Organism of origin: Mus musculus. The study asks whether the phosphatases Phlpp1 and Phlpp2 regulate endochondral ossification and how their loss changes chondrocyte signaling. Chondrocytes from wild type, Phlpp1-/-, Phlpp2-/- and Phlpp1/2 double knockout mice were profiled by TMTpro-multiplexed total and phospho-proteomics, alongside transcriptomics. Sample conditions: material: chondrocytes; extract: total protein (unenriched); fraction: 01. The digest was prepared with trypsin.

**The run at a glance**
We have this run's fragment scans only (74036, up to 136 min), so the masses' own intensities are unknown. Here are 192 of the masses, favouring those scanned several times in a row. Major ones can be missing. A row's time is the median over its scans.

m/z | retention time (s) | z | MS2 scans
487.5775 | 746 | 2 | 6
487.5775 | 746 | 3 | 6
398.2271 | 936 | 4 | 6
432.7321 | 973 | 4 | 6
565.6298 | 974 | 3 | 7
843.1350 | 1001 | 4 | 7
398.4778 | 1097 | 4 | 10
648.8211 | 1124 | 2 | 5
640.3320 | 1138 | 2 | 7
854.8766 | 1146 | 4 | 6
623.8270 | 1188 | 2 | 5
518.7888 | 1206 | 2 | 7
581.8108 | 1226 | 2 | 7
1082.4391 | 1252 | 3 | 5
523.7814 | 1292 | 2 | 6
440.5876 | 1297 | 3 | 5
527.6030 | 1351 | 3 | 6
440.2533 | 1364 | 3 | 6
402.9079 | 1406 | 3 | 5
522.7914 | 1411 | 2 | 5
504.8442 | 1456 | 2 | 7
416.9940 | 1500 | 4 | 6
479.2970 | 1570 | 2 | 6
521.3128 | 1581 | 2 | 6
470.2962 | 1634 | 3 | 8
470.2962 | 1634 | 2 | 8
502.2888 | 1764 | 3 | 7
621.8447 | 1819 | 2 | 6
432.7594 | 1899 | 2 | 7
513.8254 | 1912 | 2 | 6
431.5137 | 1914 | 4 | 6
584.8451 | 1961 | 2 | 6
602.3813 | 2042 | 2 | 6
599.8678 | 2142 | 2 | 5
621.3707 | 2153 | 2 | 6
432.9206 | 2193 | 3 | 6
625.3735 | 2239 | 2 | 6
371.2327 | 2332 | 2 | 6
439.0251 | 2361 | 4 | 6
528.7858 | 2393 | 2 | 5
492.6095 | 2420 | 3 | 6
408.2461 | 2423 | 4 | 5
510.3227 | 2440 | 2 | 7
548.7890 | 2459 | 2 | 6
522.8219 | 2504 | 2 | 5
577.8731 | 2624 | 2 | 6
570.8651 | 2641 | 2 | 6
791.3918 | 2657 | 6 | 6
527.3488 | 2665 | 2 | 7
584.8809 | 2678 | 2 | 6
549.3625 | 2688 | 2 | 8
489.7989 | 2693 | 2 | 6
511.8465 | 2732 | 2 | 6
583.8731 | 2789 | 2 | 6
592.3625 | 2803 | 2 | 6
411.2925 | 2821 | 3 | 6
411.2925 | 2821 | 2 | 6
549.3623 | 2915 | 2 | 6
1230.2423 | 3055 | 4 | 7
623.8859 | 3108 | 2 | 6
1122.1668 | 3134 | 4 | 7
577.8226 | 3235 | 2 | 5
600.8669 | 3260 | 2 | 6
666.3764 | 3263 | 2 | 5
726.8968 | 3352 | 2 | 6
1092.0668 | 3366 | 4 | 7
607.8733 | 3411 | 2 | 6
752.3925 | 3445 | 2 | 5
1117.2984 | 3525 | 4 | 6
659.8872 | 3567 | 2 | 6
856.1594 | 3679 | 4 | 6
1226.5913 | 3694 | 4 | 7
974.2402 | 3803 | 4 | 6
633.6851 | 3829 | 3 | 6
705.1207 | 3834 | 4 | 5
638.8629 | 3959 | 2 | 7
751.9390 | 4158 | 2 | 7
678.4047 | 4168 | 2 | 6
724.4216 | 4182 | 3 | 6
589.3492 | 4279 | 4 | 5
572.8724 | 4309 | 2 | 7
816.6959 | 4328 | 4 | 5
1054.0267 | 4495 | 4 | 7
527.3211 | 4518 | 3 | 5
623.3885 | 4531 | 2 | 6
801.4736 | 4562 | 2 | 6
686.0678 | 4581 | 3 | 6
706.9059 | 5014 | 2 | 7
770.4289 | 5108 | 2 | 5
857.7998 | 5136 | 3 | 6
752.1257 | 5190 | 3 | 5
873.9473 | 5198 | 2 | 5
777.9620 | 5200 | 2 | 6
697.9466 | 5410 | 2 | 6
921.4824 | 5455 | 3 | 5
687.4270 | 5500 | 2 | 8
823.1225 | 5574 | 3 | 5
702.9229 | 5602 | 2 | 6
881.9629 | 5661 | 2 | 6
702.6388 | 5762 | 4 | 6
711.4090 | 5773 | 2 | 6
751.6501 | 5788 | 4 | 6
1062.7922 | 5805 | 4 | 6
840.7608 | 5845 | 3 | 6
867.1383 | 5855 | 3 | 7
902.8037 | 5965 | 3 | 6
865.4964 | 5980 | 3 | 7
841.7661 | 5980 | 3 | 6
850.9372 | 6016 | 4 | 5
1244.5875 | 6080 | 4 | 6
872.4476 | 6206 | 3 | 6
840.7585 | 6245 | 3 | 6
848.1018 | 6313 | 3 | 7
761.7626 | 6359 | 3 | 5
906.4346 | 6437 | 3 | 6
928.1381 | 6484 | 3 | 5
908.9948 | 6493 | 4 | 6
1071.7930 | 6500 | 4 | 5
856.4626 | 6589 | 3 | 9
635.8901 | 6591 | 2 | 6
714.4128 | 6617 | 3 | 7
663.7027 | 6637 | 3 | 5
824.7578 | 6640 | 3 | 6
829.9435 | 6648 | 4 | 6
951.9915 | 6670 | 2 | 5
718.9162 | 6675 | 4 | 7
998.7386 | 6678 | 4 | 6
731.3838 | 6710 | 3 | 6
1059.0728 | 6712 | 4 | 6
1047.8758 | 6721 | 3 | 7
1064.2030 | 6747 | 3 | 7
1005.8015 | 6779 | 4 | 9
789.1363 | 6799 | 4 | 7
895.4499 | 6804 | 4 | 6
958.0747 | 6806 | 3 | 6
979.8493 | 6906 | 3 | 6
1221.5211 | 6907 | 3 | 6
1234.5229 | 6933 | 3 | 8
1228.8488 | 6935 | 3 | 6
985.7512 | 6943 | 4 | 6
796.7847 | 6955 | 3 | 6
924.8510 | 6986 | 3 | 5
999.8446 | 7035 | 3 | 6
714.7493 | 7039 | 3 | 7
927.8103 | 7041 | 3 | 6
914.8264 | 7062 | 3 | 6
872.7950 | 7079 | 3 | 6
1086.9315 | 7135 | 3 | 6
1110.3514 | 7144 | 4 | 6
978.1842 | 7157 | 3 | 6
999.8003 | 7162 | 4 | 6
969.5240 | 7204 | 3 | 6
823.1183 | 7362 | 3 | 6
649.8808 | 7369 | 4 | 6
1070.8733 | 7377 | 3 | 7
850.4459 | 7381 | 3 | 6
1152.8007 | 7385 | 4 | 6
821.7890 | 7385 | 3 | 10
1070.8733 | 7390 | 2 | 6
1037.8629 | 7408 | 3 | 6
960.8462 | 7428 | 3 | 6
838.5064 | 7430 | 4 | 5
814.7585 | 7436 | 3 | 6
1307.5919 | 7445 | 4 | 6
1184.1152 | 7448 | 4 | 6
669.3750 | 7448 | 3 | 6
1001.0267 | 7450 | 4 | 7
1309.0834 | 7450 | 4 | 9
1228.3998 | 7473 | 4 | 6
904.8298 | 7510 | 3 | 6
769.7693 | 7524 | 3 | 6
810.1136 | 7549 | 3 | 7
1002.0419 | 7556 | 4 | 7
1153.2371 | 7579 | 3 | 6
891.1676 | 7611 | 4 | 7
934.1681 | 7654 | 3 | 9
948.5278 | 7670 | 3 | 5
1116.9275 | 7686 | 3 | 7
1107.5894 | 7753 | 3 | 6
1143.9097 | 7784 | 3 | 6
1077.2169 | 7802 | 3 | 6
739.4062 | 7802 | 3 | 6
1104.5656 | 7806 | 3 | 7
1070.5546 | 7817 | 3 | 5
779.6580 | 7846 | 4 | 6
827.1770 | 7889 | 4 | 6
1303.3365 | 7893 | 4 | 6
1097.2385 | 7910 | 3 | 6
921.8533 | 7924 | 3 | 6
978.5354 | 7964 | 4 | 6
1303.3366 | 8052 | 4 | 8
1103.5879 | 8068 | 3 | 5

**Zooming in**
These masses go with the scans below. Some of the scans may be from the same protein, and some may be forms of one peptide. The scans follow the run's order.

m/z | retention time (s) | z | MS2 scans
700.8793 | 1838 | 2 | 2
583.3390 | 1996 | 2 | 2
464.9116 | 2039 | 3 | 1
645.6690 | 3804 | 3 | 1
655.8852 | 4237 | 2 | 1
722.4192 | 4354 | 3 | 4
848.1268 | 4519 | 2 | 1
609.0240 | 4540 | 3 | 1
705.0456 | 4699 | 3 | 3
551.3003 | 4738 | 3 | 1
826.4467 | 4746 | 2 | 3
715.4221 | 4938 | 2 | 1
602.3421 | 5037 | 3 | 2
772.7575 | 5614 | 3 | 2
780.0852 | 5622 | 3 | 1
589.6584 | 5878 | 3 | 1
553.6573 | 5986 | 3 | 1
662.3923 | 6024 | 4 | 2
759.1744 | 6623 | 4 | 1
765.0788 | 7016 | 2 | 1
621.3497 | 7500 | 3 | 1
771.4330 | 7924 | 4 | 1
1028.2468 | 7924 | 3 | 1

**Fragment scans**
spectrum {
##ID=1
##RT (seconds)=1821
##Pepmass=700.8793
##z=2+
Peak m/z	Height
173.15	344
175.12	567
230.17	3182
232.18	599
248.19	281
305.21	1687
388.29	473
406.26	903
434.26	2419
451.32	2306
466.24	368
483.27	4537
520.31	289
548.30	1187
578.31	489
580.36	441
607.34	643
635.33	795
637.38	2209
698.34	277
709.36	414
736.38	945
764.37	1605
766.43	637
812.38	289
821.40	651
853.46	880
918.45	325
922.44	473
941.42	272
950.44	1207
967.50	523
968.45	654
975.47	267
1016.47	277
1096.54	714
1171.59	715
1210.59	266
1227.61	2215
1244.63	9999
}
Fragment matches: 451.32 -> y(1) +K(+304.21); 580.36 -> y(2) +E; 637.38 -> y(3) +G; 766.43 -> y(4) +E; 853.46 -> y(5) +S; 967.50 -> y(6) +N; 434.26 -> b(1) +(+304.21)-E; 548.30 -> b(2) +N; 635.33 -> b(3) +S; 764.37 -> b(4) +E; 821.40 -> b(5) +G; 950.44 -> b(6) +E; 406.26 -> a(1); 520.31 -> a(2); 607.34 -> a(3); 736.38 -> a(4); 922.44 -> a(6); 305.21 -> whole tag
Top hit: (+304.21)-ENSEGEK(+304.21)
Confidence: 99%
Source protein: Peptidyl-prolyl cis-trans isomerase G (Ppig, A2AR02)

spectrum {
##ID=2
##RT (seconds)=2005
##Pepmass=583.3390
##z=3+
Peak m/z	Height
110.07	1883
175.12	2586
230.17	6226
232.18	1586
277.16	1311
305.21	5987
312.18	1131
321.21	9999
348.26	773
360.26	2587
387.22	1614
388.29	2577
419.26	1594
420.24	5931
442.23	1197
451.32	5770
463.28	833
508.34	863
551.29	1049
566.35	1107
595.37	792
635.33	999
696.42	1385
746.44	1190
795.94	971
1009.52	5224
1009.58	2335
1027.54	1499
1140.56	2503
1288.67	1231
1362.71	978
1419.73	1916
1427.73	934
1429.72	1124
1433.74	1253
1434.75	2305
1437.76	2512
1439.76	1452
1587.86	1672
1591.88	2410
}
Fragment matches: 451.32 -> y(1) +K(+304.21); 566.35 -> y(2) +D; 419.26 -> b(1) +(+304.21)-N; 635.33 -> b(3) +SE; 305.21 -> whole tag
Top hit: (+304.21)-NSEK(+304.21)DDK(+304.21)
Confidence: 70%
Source protein: Peptidyl-prolyl cis-trans isomerase G (Ppig, A2AR02), if the peptide is right

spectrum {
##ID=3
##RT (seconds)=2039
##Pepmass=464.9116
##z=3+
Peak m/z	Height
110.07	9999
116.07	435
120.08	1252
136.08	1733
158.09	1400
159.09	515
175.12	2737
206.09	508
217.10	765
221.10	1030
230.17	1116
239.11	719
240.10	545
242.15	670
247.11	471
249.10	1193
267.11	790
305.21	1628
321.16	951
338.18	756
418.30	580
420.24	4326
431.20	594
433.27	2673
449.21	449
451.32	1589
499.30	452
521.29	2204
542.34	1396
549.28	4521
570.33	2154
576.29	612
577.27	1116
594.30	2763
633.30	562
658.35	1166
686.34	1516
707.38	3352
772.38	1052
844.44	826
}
Fragment matches: 175.12 -> y(1) +R; 338.18 -> y(2) +Y; 594.30 -> y(4) +QQ; 707.38 -> y(5) +L; 844.44 -> y(6) +H; 420.24 -> b(1) +(+304.21)-D; 549.28 -> b(2) +E; 686.34 -> b(3) +H; 158.09 -> y(1)-NH3; 321.16 -> y(2)-NH3; 449.21 -> y(3)-NH3; 576.29 -> y(4)-H2O; 577.27 -> y(4)-NH3; 521.29 -> a(2); 658.35 -> a(3); 239.11 -> int. EH-CO; 242.15 -> int. LQ; 249.10 -> int. EH-H2O; 267.11 -> int. EH; 110.07 -> imm H; 136.08 -> imm Y; 305.21 -> whole tag
Top hit: (+304.21)-DEHLQQYR
Confidence: 99%
Source protein: FK506-binding protein 15 (Fkbp15, Q6P9Q6)

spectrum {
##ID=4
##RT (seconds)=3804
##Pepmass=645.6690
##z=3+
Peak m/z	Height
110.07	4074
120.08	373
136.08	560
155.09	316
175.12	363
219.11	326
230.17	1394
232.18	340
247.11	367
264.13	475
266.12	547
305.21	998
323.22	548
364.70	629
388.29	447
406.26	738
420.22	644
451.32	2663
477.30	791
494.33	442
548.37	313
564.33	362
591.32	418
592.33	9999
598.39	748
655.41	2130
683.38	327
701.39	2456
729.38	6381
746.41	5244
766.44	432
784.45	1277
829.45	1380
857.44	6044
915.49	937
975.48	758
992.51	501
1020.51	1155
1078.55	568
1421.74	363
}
Fragment matches: 451.32 -> y(1) +K(+304.21); 598.39 -> y(2) +F; 655.41 -> y(3) +G; 784.45 -> y(4) +E; 915.49 -> y(5) +M; 1078.55 -> y(6) +Y; 406.26 -> b(1) +(+304.21)-T; 477.30 -> b(2) +A; 592.33 -> b(3) +D; 729.38 -> b(4) +H; 857.44 -> b(5) +Q; 1020.51 -> b(6) +Y; 766.44 -> y(4)-H2O; 420.22 -> b(5)-H2O++; 564.33 -> a(3); 701.39 -> a(4); 829.45 -> a(5); 992.51 -> a(6); 266.12 -> int. HQ; 110.07 -> imm H; 120.08 -> imm F; 136.08 -> imm Y; 305.21 -> whole tag
Top hit: (+304.21)-TADHQYMEGFK(+304.21)
Confidence: 99%
Source protein: Hsp90 co-chaperone Cdc37 (Cdc37, Q61081)

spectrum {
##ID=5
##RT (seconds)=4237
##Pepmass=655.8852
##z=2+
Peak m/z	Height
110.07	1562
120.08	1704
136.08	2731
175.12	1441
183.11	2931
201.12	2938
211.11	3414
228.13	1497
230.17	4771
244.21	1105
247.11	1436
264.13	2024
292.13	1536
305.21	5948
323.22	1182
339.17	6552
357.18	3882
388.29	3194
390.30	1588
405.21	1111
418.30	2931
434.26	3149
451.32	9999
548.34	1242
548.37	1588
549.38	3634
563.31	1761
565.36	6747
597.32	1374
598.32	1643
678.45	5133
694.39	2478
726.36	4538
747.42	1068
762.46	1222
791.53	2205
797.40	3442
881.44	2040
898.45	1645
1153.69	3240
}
Fragment matches: 451.32 -> y(1) +K(+304.21); 565.36 -> y(2) +N; 678.45 -> y(3) +L; 791.53 -> y(4) +L; 357.18 -> b(3) +EVQ; 548.34 -> y(2)-NH3; 211.11 -> b(2)-H2O; 339.17 -> b(3)-H2O; 201.12 -> a(2); 405.21 -> int. QYL; 136.08 -> imm Y; 305.21 -> whole tag
Top hit: EVQYLLNK(+304.21)
Confidence: 99%
Source protein: Hypoxia up-regulated protein 1 (Hyou1, Q9JKR6)

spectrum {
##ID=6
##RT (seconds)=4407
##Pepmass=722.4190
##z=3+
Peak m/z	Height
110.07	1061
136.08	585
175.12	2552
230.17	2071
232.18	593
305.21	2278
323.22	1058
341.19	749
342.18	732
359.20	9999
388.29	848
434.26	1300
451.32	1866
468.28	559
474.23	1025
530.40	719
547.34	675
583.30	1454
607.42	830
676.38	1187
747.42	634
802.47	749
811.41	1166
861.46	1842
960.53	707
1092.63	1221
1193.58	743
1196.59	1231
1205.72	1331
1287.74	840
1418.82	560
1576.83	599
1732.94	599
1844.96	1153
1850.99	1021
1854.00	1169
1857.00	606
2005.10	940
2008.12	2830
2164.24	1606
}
Fragment matches: 451.32 -> y(1) +K(+304.21); 607.42 -> y(2) +R; 1092.63 -> y(7); 1205.72 -> y(8) +L; 1418.82 -> y(10) +NV; 434.26 -> b(1) +(+304.21)-E; 547.34 -> b(2) +L; 676.38 -> b(3) +E; 747.42 -> b(4) +A; 861.46 -> b(5) +N; 960.53 -> b(6) +V; 802.47 -> y(4)-NH3; 305.21 -> whole tag
Top hit: (+304.21)-ELEANVLTTAPDRK(+304.21)
Confidence: 99%
Source protein: Structural maintenance of chromosomes protein 4 (Smc4, Q8CG47)

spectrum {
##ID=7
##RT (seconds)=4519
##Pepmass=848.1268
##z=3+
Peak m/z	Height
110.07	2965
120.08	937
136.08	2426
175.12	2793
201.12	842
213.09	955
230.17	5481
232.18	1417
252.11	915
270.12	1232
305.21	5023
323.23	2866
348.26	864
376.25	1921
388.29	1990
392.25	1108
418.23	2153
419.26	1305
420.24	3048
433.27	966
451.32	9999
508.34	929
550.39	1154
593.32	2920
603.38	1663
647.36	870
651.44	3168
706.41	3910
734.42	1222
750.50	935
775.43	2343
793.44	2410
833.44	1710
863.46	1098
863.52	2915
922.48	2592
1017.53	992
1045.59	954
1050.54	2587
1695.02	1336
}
Fragment matches: 451.32 -> y(1) +K(+304.21); 550.39 -> y(2) +V; 651.44 -> y(3) +T; 863.52 -> y(5) +PD; 392.25 -> b(1) +(+304.21)-S; 593.32 -> b(3) +NS; 706.41 -> b(4) +L; 793.44 -> b(5) +S; 922.48 -> b(6) +E; 1050.54 -> b(7) +Q; 775.43 -> b(5)-H2O; 201.12 -> int. SL; 213.09 -> int. PD; 305.21 -> whole tag
Top hit: (+304.21)-SNSLSEQLTVNSNPDTVK(+304.21) isolated at M+1
Confidence: 98%
Source protein: FK506-binding protein 15 (Fkbp15, Q6P9Q6)

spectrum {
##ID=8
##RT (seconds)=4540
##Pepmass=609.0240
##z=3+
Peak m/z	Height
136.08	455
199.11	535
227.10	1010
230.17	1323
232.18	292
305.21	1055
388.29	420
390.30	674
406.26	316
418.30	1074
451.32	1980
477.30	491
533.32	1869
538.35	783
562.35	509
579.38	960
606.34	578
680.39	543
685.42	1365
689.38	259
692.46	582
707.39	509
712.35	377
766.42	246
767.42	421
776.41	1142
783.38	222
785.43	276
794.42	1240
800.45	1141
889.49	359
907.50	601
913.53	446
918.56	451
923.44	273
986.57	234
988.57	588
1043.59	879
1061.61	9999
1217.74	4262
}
Fragment matches: 451.32 -> y(1) +K(+304.21); 579.38 -> y(2) +Q; 692.46 -> y(3) +I; 918.56 -> y(5) +PE; 406.26 -> b(1) +(+304.21)-T; 477.30 -> b(2) +A; 606.34 -> b(3) +E; 707.39 -> b(4) +T; 794.42 -> b(5) +S; 907.50 -> b(6) +L; 562.35 -> y(2)-NH3; 689.38 -> b(4)-H2O; 776.41 -> b(5)-H2O; 889.49 -> b(6)-H2O; 766.42 -> a(5); 305.21 -> whole tag
Top hit: (+304.21)-TAETSLPEIQK(+304.21)
Confidence: 99%
Source protein: Structural maintenance of chromosomes protein 4 (Smc4, Q8CG47)

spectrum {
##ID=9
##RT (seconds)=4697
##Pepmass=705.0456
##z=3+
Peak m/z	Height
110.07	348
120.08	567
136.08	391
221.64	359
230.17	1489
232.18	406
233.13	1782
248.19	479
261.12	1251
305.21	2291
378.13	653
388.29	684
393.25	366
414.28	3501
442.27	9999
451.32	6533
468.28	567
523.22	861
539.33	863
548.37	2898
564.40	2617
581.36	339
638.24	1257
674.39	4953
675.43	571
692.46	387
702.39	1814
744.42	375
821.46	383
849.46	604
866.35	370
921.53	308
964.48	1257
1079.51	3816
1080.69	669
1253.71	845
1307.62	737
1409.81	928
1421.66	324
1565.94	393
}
Fragment matches: 451.32 -> y(1) +K(+304.21); 564.40 -> y(2) +I; 692.46 -> y(3) +Q; 921.53 -> y(5) +DN; 442.27 -> b(1) +(+304.21)-H; 221.64 -> b(1)++; 539.33 -> b(2) +P; 702.39 -> b(3) +Y; 849.46 -> b(4) +F; 964.48 -> b(5) +D; 1079.51 -> b(6) +D; 1307.62 -> b(8) +LD; 1421.66 -> b(9) +N; 675.43 -> y(3)-NH3; 414.28 -> a(1); 674.39 -> a(3); 821.46 -> a(4); 233.13 -> int. PY-CO; 261.12 -> int. PY; 378.13 -> int. FDD; 523.22 -> int. PYFD; 638.24 -> int. PYFDD; 110.07 -> imm H; 120.08 -> imm F; 136.08 -> imm Y; 305.21 -> whole tag
Top hit: (+304.21)-HPYFDDLDNQIK(+304.21)
Confidence: 99%
Source protein: Cyclin-dependent kinase 1 (Cdk1, P11440)

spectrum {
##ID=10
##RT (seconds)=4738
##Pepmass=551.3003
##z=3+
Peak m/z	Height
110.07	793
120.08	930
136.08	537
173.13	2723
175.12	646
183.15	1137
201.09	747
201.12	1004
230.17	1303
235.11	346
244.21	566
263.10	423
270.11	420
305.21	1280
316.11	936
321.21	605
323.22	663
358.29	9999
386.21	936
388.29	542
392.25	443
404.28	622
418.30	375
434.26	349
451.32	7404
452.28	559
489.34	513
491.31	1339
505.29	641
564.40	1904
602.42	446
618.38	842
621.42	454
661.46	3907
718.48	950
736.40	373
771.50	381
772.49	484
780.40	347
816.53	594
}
Fragment matches: 451.32 -> y(1) +K(+304.21); 564.40 -> y(2) +I; 661.46 -> y(3) +P; 201.12 -> b(2) +SL; 771.50 -> y(4)-H2O; 772.49 -> y(4)-NH3; 173.13 -> a(2); 316.11 -> int. AED; 120.08 -> imm F; 305.21 -> whole tag
Top hit: SLAEDFAEQPIK(+304.21)
Confidence: 75%
Source protein: Hypoxia up-regulated protein 1 (Hyou1, Q9JKR6), if the peptide is right

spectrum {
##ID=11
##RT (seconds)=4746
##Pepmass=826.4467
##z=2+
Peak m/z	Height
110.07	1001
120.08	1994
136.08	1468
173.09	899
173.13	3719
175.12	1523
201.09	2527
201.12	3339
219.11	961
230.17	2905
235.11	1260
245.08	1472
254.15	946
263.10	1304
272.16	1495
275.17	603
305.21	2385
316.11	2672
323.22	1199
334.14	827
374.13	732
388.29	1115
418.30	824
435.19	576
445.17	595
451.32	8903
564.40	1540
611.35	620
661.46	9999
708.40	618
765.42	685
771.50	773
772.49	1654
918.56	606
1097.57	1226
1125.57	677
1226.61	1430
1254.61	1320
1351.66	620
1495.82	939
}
Fragment matches: 451.32 -> y(1) +K(+304.21); 564.40 -> y(2) +I; 661.46 -> y(3) +P; 918.56 -> y(5) +EQ; 201.12 -> b(2) +SL; 272.16 -> b(3) +A; 771.50 -> y(4)-H2O; 772.49 -> y(4)-NH3; 254.15 -> b(3)-H2O; 173.13 -> a(2); 173.09 -> int. AE-CO; 201.09 -> int. AE; 219.11 -> int. FA; 235.11 -> int. DF-CO; 245.08 -> int. ED; 263.10 -> int. DF; 316.11 -> int. AED; 334.14 -> int. DFA; 120.08 -> imm F; 305.21 -> whole tag
Top hit: SLAEDFAEQPIK(+304.21)
Confidence: 99%
Source protein: Hypoxia up-regulated protein 1 (Hyou1, Q9JKR6)

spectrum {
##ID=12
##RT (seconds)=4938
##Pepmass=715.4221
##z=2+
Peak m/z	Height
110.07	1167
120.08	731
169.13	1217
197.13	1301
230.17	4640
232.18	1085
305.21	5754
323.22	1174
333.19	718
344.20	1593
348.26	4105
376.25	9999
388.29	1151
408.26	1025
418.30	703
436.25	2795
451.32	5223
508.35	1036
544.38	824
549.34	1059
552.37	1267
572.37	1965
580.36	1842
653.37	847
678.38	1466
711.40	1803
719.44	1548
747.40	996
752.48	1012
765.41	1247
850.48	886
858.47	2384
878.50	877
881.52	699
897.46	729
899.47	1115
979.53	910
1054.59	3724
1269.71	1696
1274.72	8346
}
Fragment matches: 451.32 -> y(1) +K(+304.21); 580.36 -> y(2) +E; 711.40 -> y(3) +M; 858.47 -> y(4) +F; 1054.59 -> y(6) +PV; 376.25 -> b(1) +(+304.21)-A; 572.37 -> b(3) +PV; 719.44 -> b(4) +F; 850.48 -> b(5) +M; 979.53 -> b(6) +E; 348.26 -> a(1); 544.38 -> a(3); 169.13 -> int. PV-CO; 197.13 -> int. PV; 344.20 -> int. PVF; 120.08 -> imm F; 305.21 -> whole tag
Top hit: (+304.21)-APVFMEK(+304.21)
Confidence: 99%
Source protein: Palladin (Palld, Q9ET54)
Likely co-fragmented peptide: (+304.21)-MIESLTK(+304.21) (2+, m/z 715.43): 549.34 -> b(2); 552.37 -> y(2); 678.38 -> b(3); 752.48 -> y(4); 765.41 -> b(4); 878.50 -> b(5); 881.52 -> y(5)

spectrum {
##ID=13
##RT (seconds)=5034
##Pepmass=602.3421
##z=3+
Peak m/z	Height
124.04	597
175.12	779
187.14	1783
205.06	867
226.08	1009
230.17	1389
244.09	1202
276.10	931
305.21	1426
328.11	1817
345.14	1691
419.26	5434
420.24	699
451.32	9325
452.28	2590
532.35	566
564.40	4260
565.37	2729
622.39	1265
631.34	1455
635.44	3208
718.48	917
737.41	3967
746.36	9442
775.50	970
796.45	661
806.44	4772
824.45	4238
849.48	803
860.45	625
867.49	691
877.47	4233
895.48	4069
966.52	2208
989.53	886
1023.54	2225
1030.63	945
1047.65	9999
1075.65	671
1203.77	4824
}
Fragment matches: 451.32 -> y(1) +K(+304.21); 564.40 -> y(2) +I; 635.44 -> y(3) +A; 452.28 -> b(1) +(+304.21)-F; 565.37 -> b(2) +L; 622.39 -> b(3) +G; 737.41 -> b(4) +D; 824.45 -> b(5) +S; 895.48 -> b(6) +A; 966.52 -> b(7) +A; 1023.54 -> b(8) +G; 718.48 -> y(4)-CH4SO; 775.50 -> y(5)-CH4SO; 806.44 -> b(5)-H2O; 877.47 -> b(6)-H2O; 796.45 -> a(5); 867.49 -> a(6); 205.06 -> int. GM(+15.99); 276.10 -> int. AGM(+15.99); 345.14 -> int. DSAA; 305.21 -> whole tag
Top hit: (+304.21)-FLGDSAAGM(+15.99)AIK(+304.21)
Confidence: 99%
Source protein: Hypoxia up-regulated protein 1 (Hyou1, Q9JKR6)

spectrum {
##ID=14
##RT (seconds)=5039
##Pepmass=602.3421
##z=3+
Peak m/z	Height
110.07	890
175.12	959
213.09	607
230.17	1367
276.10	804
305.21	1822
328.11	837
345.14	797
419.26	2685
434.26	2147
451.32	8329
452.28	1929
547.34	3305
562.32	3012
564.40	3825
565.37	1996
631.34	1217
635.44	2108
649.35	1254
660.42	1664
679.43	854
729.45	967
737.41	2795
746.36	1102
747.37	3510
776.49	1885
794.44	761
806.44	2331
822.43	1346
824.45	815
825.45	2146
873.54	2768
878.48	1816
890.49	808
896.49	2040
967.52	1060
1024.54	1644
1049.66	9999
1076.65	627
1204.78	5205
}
Same precursor as scan 13 and at about the same time. The peaks in common include scan 13's b(1), b(2), b(4), b(5), y(1), y(2) and y(3).
Fragment matches: 451.32 -> y(1) +K(+304.21); 564.40 -> y(2) +I; 635.44 -> y(3) +A; 452.28 -> b(1) +(+304.21)-F; 565.37 -> b(2) +L; 737.41 -> b(4) +GD; 824.45 -> b(5) +S; 806.44 -> b(5)-H2O; 276.10 -> int. AGM(+15.99); 345.14 -> int. DSAA; 305.21 -> whole tag
Top hit: (+304.21)-FLGDSAAGM(+15.99)AIK(+304.21)
Confidence: 99%
Source protein: Hypoxia up-regulated protein 1 (Hyou1, Q9JKR6)

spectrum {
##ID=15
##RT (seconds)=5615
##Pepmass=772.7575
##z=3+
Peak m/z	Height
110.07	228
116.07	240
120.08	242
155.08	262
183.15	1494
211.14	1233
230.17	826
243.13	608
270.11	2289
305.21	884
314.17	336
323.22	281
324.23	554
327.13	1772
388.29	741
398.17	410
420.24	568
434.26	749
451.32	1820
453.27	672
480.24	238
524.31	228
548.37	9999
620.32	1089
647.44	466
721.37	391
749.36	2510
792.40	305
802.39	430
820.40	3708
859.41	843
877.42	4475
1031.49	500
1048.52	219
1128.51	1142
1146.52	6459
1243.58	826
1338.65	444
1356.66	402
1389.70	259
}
Fragment matches: 451.32 -> y(1) +K(+304.21); 548.37 -> y(2) +P; 647.44 -> y(3) +V; 324.23 -> y(3)++; 434.26 -> b(1) +(+304.21)-E; 620.32 -> b(3) +GE; 749.36 -> b(4) +E; 820.40 -> b(5) +A; 877.42 -> b(6) +G; 1031.49 -> b(8) +PG; 1146.52 -> b(9) +D; 1243.58 -> b(10) +P; 1356.66 -> b(11) +L; 802.39 -> b(5)-H2O; 859.41 -> b(6)-H2O; 1128.51 -> b(9)-H2O; 1338.65 -> b(11)-H2O; 721.37 -> a(4); 792.40 -> a(5); 155.08 -> int. GP; 183.15 -> int. PL-CO; 211.14 -> int. PL; 243.13 -> int. LE; 270.11 -> int. PGD; 314.17 -> int. LEA; 327.13 -> int. GPGD; 453.27 -> int. PLLE; 480.24 -> int. PGDPL; 524.31 -> int. PLLEA; 305.21 -> whole tag
Top hit: (+304.21)-EGEEAGPGDPLLEAVPK(+304.21)
Confidence: 99%
Source protein: Hsp90 co-chaperone Cdc37 (Cdc37, Q61081)

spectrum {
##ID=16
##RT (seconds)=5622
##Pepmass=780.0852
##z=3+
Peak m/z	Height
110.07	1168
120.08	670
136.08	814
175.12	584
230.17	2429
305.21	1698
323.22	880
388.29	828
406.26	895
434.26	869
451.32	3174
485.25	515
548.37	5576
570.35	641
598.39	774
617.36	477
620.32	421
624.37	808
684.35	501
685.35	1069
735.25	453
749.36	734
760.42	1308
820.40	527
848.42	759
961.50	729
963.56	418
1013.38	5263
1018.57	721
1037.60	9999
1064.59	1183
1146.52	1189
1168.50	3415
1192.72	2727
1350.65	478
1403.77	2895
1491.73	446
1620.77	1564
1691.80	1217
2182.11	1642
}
Against scan 15, the neutral mass is about 21.98 Da heavier. Recurring here: scan 15's b(1), b(3), b(4), b(5), y(1) and y(2). Shifted by that mass: that scan's b(9) to 1168.50.
Fragment matches: 451.32 -> y(1) +K(+304.21); 548.37 -> y(2) +P; 434.26 -> b(1) +(+304.21)-E; 620.32 -> b(3) +GE; 749.36 -> b(4) +E; 820.40 -> b(5) +A; 1168.50 -> b(9); 1491.73 -> b(12) +PLL; 1620.77 -> b(13) +E; 1691.80 -> b(14) +A; 406.26 -> a(1); 305.21 -> whole tag
Top hit: (+304.21)-EGEEAGPGDPLLEAVPK(+304.21) and a sodium ion in place of a proton (+21.982 Da), position not fixed by the fragments
Confidence: 90%
Source protein: Hsp90 co-chaperone Cdc37 (Cdc37, Q61081)

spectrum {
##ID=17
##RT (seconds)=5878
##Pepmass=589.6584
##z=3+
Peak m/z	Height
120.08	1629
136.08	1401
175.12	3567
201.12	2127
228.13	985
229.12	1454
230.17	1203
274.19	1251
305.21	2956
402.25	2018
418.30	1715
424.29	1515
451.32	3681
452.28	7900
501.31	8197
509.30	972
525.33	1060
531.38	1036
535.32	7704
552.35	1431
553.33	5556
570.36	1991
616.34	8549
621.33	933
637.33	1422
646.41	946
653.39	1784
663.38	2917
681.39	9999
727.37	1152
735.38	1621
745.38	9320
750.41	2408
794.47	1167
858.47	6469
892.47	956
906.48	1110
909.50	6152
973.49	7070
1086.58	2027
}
Fragment matches: 175.12 -> y(1) +R; 274.19 -> y(2) +V; 402.25 -> y(3) +Q; 501.31 -> y(4) +V; 616.34 -> y(5) +D; 745.38 -> y(6) +E; 858.47 -> y(7) +L; 973.49 -> y(8) +D; 1086.58 -> y(9) +L; 452.28 -> b(1) +(+304.21)-F; 553.33 -> b(2) +T; 681.39 -> b(3) +Q; 794.47 -> b(4) +L; 909.50 -> b(5) +D; 727.37 -> y(6)-H2O; 535.32 -> b(2)-H2O; 663.38 -> b(3)-H2O; 892.47 -> b(5)-NH3; 424.29 -> a(1); 525.33 -> a(2); 653.39 -> a(3); 201.12 -> int. LD-CO; 228.13 -> int. VQ; 229.12 -> int. LD; 120.08 -> imm F; 305.21 -> whole tag
Top hit: (+304.21)-FTQLDLEDVQVR
Confidence: 99%
Source protein: Structural maintenance of chromosomes protein 4 (Smc4, Q8CG47)

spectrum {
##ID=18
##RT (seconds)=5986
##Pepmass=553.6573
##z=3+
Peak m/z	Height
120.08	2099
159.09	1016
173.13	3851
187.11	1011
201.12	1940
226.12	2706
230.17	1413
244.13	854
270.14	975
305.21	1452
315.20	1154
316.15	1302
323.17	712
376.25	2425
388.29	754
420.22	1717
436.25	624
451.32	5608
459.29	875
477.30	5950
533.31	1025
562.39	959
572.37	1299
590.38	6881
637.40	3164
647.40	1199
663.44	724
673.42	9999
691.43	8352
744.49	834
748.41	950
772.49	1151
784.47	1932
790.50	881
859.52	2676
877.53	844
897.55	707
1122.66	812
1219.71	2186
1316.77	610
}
Fragment matches: 451.32 -> y(1) +K(+304.21); 637.40 -> y(2) +W; 784.47 -> y(3) +F; 897.55 -> y(4) +I; 1122.66 -> y(6) +PQ; 1219.71 -> y(7) +P; 1316.77 -> y(8) +P; 187.11 -> b(2) +VS; 244.13 -> b(3) +G; 226.12 -> b(3)-H2O; 323.17 -> int. PPQ; 420.22 -> int. PPPQ; 436.25 -> int. PPQI; 533.31 -> int. PPPQI; 120.08 -> imm F; 159.09 -> imm W; 305.21 -> whole tag
Top hit: VSGVPPPQIFWK(+304.21)
Confidence: 99%
Source protein: Palladin (Palld, Q9ET54)

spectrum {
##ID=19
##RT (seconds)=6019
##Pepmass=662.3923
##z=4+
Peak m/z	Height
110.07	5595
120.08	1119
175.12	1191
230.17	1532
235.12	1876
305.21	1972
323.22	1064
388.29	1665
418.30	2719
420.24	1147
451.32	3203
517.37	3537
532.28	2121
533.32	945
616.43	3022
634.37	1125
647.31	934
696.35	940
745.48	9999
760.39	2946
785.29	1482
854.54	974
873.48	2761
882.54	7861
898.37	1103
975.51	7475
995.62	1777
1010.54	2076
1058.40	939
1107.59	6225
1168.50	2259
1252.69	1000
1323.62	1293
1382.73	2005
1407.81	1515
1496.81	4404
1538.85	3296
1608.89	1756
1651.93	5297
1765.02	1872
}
Fragment matches: 175.12 -> y(1) +R; 975.51 -> y(8); 1407.81 -> y(9) +K(+304.21); 1538.85 -> y(10) +M; 1651.93 -> y(11) +I; 1765.02 -> y(12) +I; 418.30 -> b(1) +(+304.21)-I; 517.37 -> b(2) +V; 616.43 -> b(3) +V; 745.48 -> b(4) +E; 882.54 -> b(5) +H; 995.62 -> b(6) +I; 854.54 -> a(5); 110.07 -> imm H; 120.08 -> imm F; 305.21 -> whole tag
Top hit: (+304.21)-IVVEHIIMK(+304.21)PSC(+57.02)PLFVR
Confidence: 99%
Source protein: Transmembrane protein 33 (Tmem33, Q9CR67)

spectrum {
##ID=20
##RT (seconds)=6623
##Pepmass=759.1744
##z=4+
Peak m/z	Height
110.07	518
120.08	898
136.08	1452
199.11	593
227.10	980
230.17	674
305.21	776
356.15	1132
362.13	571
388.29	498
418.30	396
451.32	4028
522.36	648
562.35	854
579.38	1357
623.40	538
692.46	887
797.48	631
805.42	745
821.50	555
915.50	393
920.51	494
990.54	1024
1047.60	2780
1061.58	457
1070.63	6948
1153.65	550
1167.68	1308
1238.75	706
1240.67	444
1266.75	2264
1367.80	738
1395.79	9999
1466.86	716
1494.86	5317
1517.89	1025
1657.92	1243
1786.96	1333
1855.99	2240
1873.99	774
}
Fragment matches: 451.32 -> y(1) +K(+304.21); 579.38 -> y(2) +Q; 692.46 -> y(3) +L; 821.50 -> y(4) +E; 1047.60 -> y(6) +PE; 1070.63 -> b(8); 1167.68 -> b(9) +P; 1266.75 -> b(10) +V; 1395.79 -> b(11) +E; 1494.86 -> b(12) +V; 1657.92 -> b(13) +Y; 1786.96 -> b(14) +E; 1873.99 -> b(15) +S; 562.35 -> y(2)-NH3; 1855.99 -> b(15)-H2O; 1238.75 -> a(10); 1367.80 -> a(11); 1466.86 -> a(12); 199.11 -> int. PE-CO; 227.10 -> int. PE; 356.15 -> int. PEE; 136.08 -> imm Y; 305.21 -> whole tag
Top hit: (+304.21)-RLGPGGLDPVEVYESLPEELQK(+304.21)
Confidence: 99%
Source protein: Hsp90 co-chaperone Cdc37 (Cdc37, Q61081)

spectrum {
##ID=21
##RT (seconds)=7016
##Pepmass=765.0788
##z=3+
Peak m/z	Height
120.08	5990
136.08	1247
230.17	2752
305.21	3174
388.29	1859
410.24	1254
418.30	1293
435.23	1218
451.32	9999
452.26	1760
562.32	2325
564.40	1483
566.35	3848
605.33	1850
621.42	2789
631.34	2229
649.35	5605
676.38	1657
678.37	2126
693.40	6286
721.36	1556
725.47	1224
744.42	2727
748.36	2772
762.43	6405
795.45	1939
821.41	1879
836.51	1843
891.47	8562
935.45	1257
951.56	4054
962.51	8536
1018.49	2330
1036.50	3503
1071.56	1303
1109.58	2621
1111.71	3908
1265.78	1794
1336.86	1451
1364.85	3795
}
Fragment matches: 451.32 -> y(1) +K(+304.21); 566.35 -> y(2) +D; 795.45 -> y(4) +TQ; 1071.56 -> y(6) +FE; 562.32 -> b(3) +(+304.21)-AAN(+0.98); 649.35 -> b(4) +S; 762.43 -> b(5) +L; 891.47 -> b(6) +E; 962.51 -> b(7) +A; 1109.58 -> b(8) +F; 631.34 -> b(4)-H2O; 744.42 -> b(5)-H2O; 120.08 -> imm F; 305.21 -> whole tag
Top hit: (+304.21)-AAN(+0.98)SLEAFIFETQDK(+304.21)
Confidence: 95%
Source protein: Hypoxia up-regulated protein 1 (Hyou1, Q9JKR6)

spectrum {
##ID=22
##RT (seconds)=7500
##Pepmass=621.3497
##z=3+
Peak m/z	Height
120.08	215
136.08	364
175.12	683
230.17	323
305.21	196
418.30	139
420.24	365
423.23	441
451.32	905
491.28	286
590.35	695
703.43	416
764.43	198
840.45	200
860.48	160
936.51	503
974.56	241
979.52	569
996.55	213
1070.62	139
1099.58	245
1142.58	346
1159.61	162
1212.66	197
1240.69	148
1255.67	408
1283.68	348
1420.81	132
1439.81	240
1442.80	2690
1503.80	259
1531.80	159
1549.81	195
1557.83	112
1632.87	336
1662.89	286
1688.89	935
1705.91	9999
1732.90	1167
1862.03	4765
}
Fragment matches: none
Top hit: no reliable match

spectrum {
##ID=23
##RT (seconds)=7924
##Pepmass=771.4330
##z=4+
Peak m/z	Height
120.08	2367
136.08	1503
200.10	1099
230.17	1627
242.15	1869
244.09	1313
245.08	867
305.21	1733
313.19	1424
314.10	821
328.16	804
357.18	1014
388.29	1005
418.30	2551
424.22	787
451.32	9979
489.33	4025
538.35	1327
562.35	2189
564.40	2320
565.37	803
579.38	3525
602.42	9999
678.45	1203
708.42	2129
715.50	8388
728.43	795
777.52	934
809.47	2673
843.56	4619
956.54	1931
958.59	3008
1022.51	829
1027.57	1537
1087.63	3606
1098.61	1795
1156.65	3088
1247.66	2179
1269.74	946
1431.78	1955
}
Fragment matches: 451.32 -> y(1) +K(+304.21); 579.38 -> y(2) +Q; 708.42 -> y(3) +E; 809.47 -> y(4) +T; 956.54 -> y(5) +F; 1027.57 -> y(6) +A; 1098.61 -> y(7) +A; 418.30 -> b(1) +(+304.21)-L; 489.33 -> b(2) +A; 602.42 -> b(3) +L; 715.50 -> b(4) +L; 843.56 -> b(5) +Q; 958.59 -> b(6) +D; 1087.63 -> b(7) +E; 1247.66 -> b(8) +C(+57.02); 1431.78 -> b(10) +LA; 562.35 -> y(2)-NH3; 200.10 -> int. QA; 242.15 -> int. LQ; 244.09 -> int. QD; 245.08 -> int. DE; 313.19 -> int. ALQ; 328.16 -> int. QAQ; 357.18 -> int. LQD; 120.08 -> imm F; 305.21 -> whole tag
Top hit: (+304.21)-LALLQDEC(+57.02)LALQAQIAAFTEQK(+304.21)
Confidence: 99%
Source protein: FK506-binding protein 15 (Fkbp15, Q6P9Q6)

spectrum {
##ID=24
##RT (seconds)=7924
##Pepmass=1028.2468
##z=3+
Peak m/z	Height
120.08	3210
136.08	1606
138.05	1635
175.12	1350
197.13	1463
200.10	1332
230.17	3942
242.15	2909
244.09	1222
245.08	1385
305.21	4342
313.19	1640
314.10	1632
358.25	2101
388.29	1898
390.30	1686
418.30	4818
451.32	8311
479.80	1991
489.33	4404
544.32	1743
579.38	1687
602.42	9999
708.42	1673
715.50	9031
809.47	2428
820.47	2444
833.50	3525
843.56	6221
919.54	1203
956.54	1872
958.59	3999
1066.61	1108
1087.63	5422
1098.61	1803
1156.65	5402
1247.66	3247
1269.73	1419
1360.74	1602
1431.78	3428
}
The same neutral mass as scan 23, at another charge and at about the same time. Recurring here: scan 23's b(8), b(10), y(1), y(2), y(3), y(4), y(5) and y(7).
Fragment matches: 451.32 -> y(1) +K(+304.21); 579.38 -> y(2) +Q; 708.42 -> y(3) +E; 809.47 -> y(4) +T; 956.54 -> y(5) +F; 1098.61 -> y(7) +AA; 418.30 -> b(1) +(+304.21)-L; 489.33 -> b(2) +A; 602.42 -> b(3) +L; 715.50 -> b(4) +L; 843.56 -> b(5) +Q; 958.59 -> b(6) +D; 1087.63 -> b(7) +E; 1247.66 -> b(8) +C(+57.02); 1360.74 -> b(9) +L; 1431.78 -> b(10) +A; 390.30 -> a(1); 200.10 -> int. QA; 242.15 -> int. LQ; 244.09 -> int. QD; 245.08 -> int. DE; 313.19 -> int. ALQ; 120.08 -> imm F; 305.21 -> whole tag
Top hit: (+304.21)-LALLQDEC(+57.02)LALQAQIAAFTEQK(+304.21)
Confidence: 90%
Source protein: FK506-binding protein 15 (Fkbp15, Q6P9Q6)

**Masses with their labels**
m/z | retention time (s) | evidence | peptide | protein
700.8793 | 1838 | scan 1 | (+304.21)-ENSEGEK(+304.21) | Ppig
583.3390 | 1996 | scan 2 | (+304.21)-NSEK(+304.21)DDK(+304.21) (uncertain) | Ppig, if the peptide is right
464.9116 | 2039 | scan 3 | (+304.21)-DEHLQQYR | Fkbp15
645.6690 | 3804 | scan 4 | (+304.21)-TADHQYMEGFK(+304.21) | Cdc37
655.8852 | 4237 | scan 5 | EVQYLLNK(+304.21) | Hyou1
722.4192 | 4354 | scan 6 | (+304.21)-ELEANVLTTAPDRK(+304.21) | Smc4
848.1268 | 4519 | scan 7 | (+304.21)-SNSLSEQLTVNSNPDTVK(+304.21) isolated at M+1 | Fkbp15
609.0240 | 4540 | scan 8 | (+304.21)-TAETSLPEIQK(+304.21) | Smc4
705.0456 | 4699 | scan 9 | (+304.21)-HPYFDDLDNQIK(+304.21) | Cdk1
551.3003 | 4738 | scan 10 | SLAEDFAEQPIK(+304.21) (uncertain) | Hyou1, if the peptide is right
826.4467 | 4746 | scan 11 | SLAEDFAEQPIK(+304.21) | Hyou1
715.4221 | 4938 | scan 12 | (+304.21)-APVFMEK(+304.21) | Palld
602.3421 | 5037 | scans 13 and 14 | (+304.21)-FLGDSAAGM(+15.99)AIK(+304.21) | Hyou1
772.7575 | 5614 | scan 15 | (+304.21)-EGEEAGPGDPLLEAVPK(+304.21) | Cdc37
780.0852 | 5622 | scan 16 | (+304.21)-EGEEAGPGDPLLEAVPK(+304.21) + a sodium ion in place of a proton (+21.982 Da) (site open) | Cdc37
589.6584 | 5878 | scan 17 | (+304.21)-FTQLDLEDVQVR | Smc4
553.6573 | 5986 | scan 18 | VSGVPPPQIFWK(+304.21) | Palld
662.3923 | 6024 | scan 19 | (+304.21)-IVVEHIIMK(+304.21)PSC(+57.02)PLFVR | Tmem33
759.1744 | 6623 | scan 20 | (+304.21)-RLGPGGLDPVEVYESLPEELQK(+304.21) | Cdc37
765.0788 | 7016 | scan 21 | (+304.21)-AAN(+0.98)SLEAFIFETQDK(+304.21) | Hyou1
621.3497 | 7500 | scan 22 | unknown | -
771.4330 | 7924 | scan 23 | (+304.21)-LALLQDEC(+57.02)LALQAQIAAFTEQK(+304.21) | Fkbp15
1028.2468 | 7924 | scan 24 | (+304.21)-LALLQDEC(+57.02)LALQAQIAAFTEQK(+304.21) | Fkbp15

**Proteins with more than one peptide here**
- Scans 3, 7, 23 and 24: 3 peptides of FK506-binding protein 15 (Fkbp15, Q6P9Q6). These scans cover residues 342-359, 816-823 and 836-857 of its 1216 residues.
- Scans 4, 15, 16 and 20: 3 peptides of Hsp90 co-chaperone Cdc37 (Cdc37, Q61081). These scans cover residues 244-254, 287-308 and 354-370 of its 379 residues.
- Scans 5, 11, 13, 14 and 21: 4 peptides of Hypoxia up-regulated protein 1 (Hyou1, Q9JKR6). These scans cover residues 80-91, 159-170, 739-753 and 901-908 of its 999 residues. Scan 10 may belong here too.
- Scans 6, 8 and 17: 3 peptides of Structural maintenance of chromosomes protein 4 (Smc4, Q8CG47). These scans cover residues 388-399, 839-852 and 976-986 of its 1286 residues.
- Scans 12 and 18: 2 peptides of Palladin (Palld, Q9ET54). These scans cover residues 1258-1264 and 1282-1293 of its 1408 residues.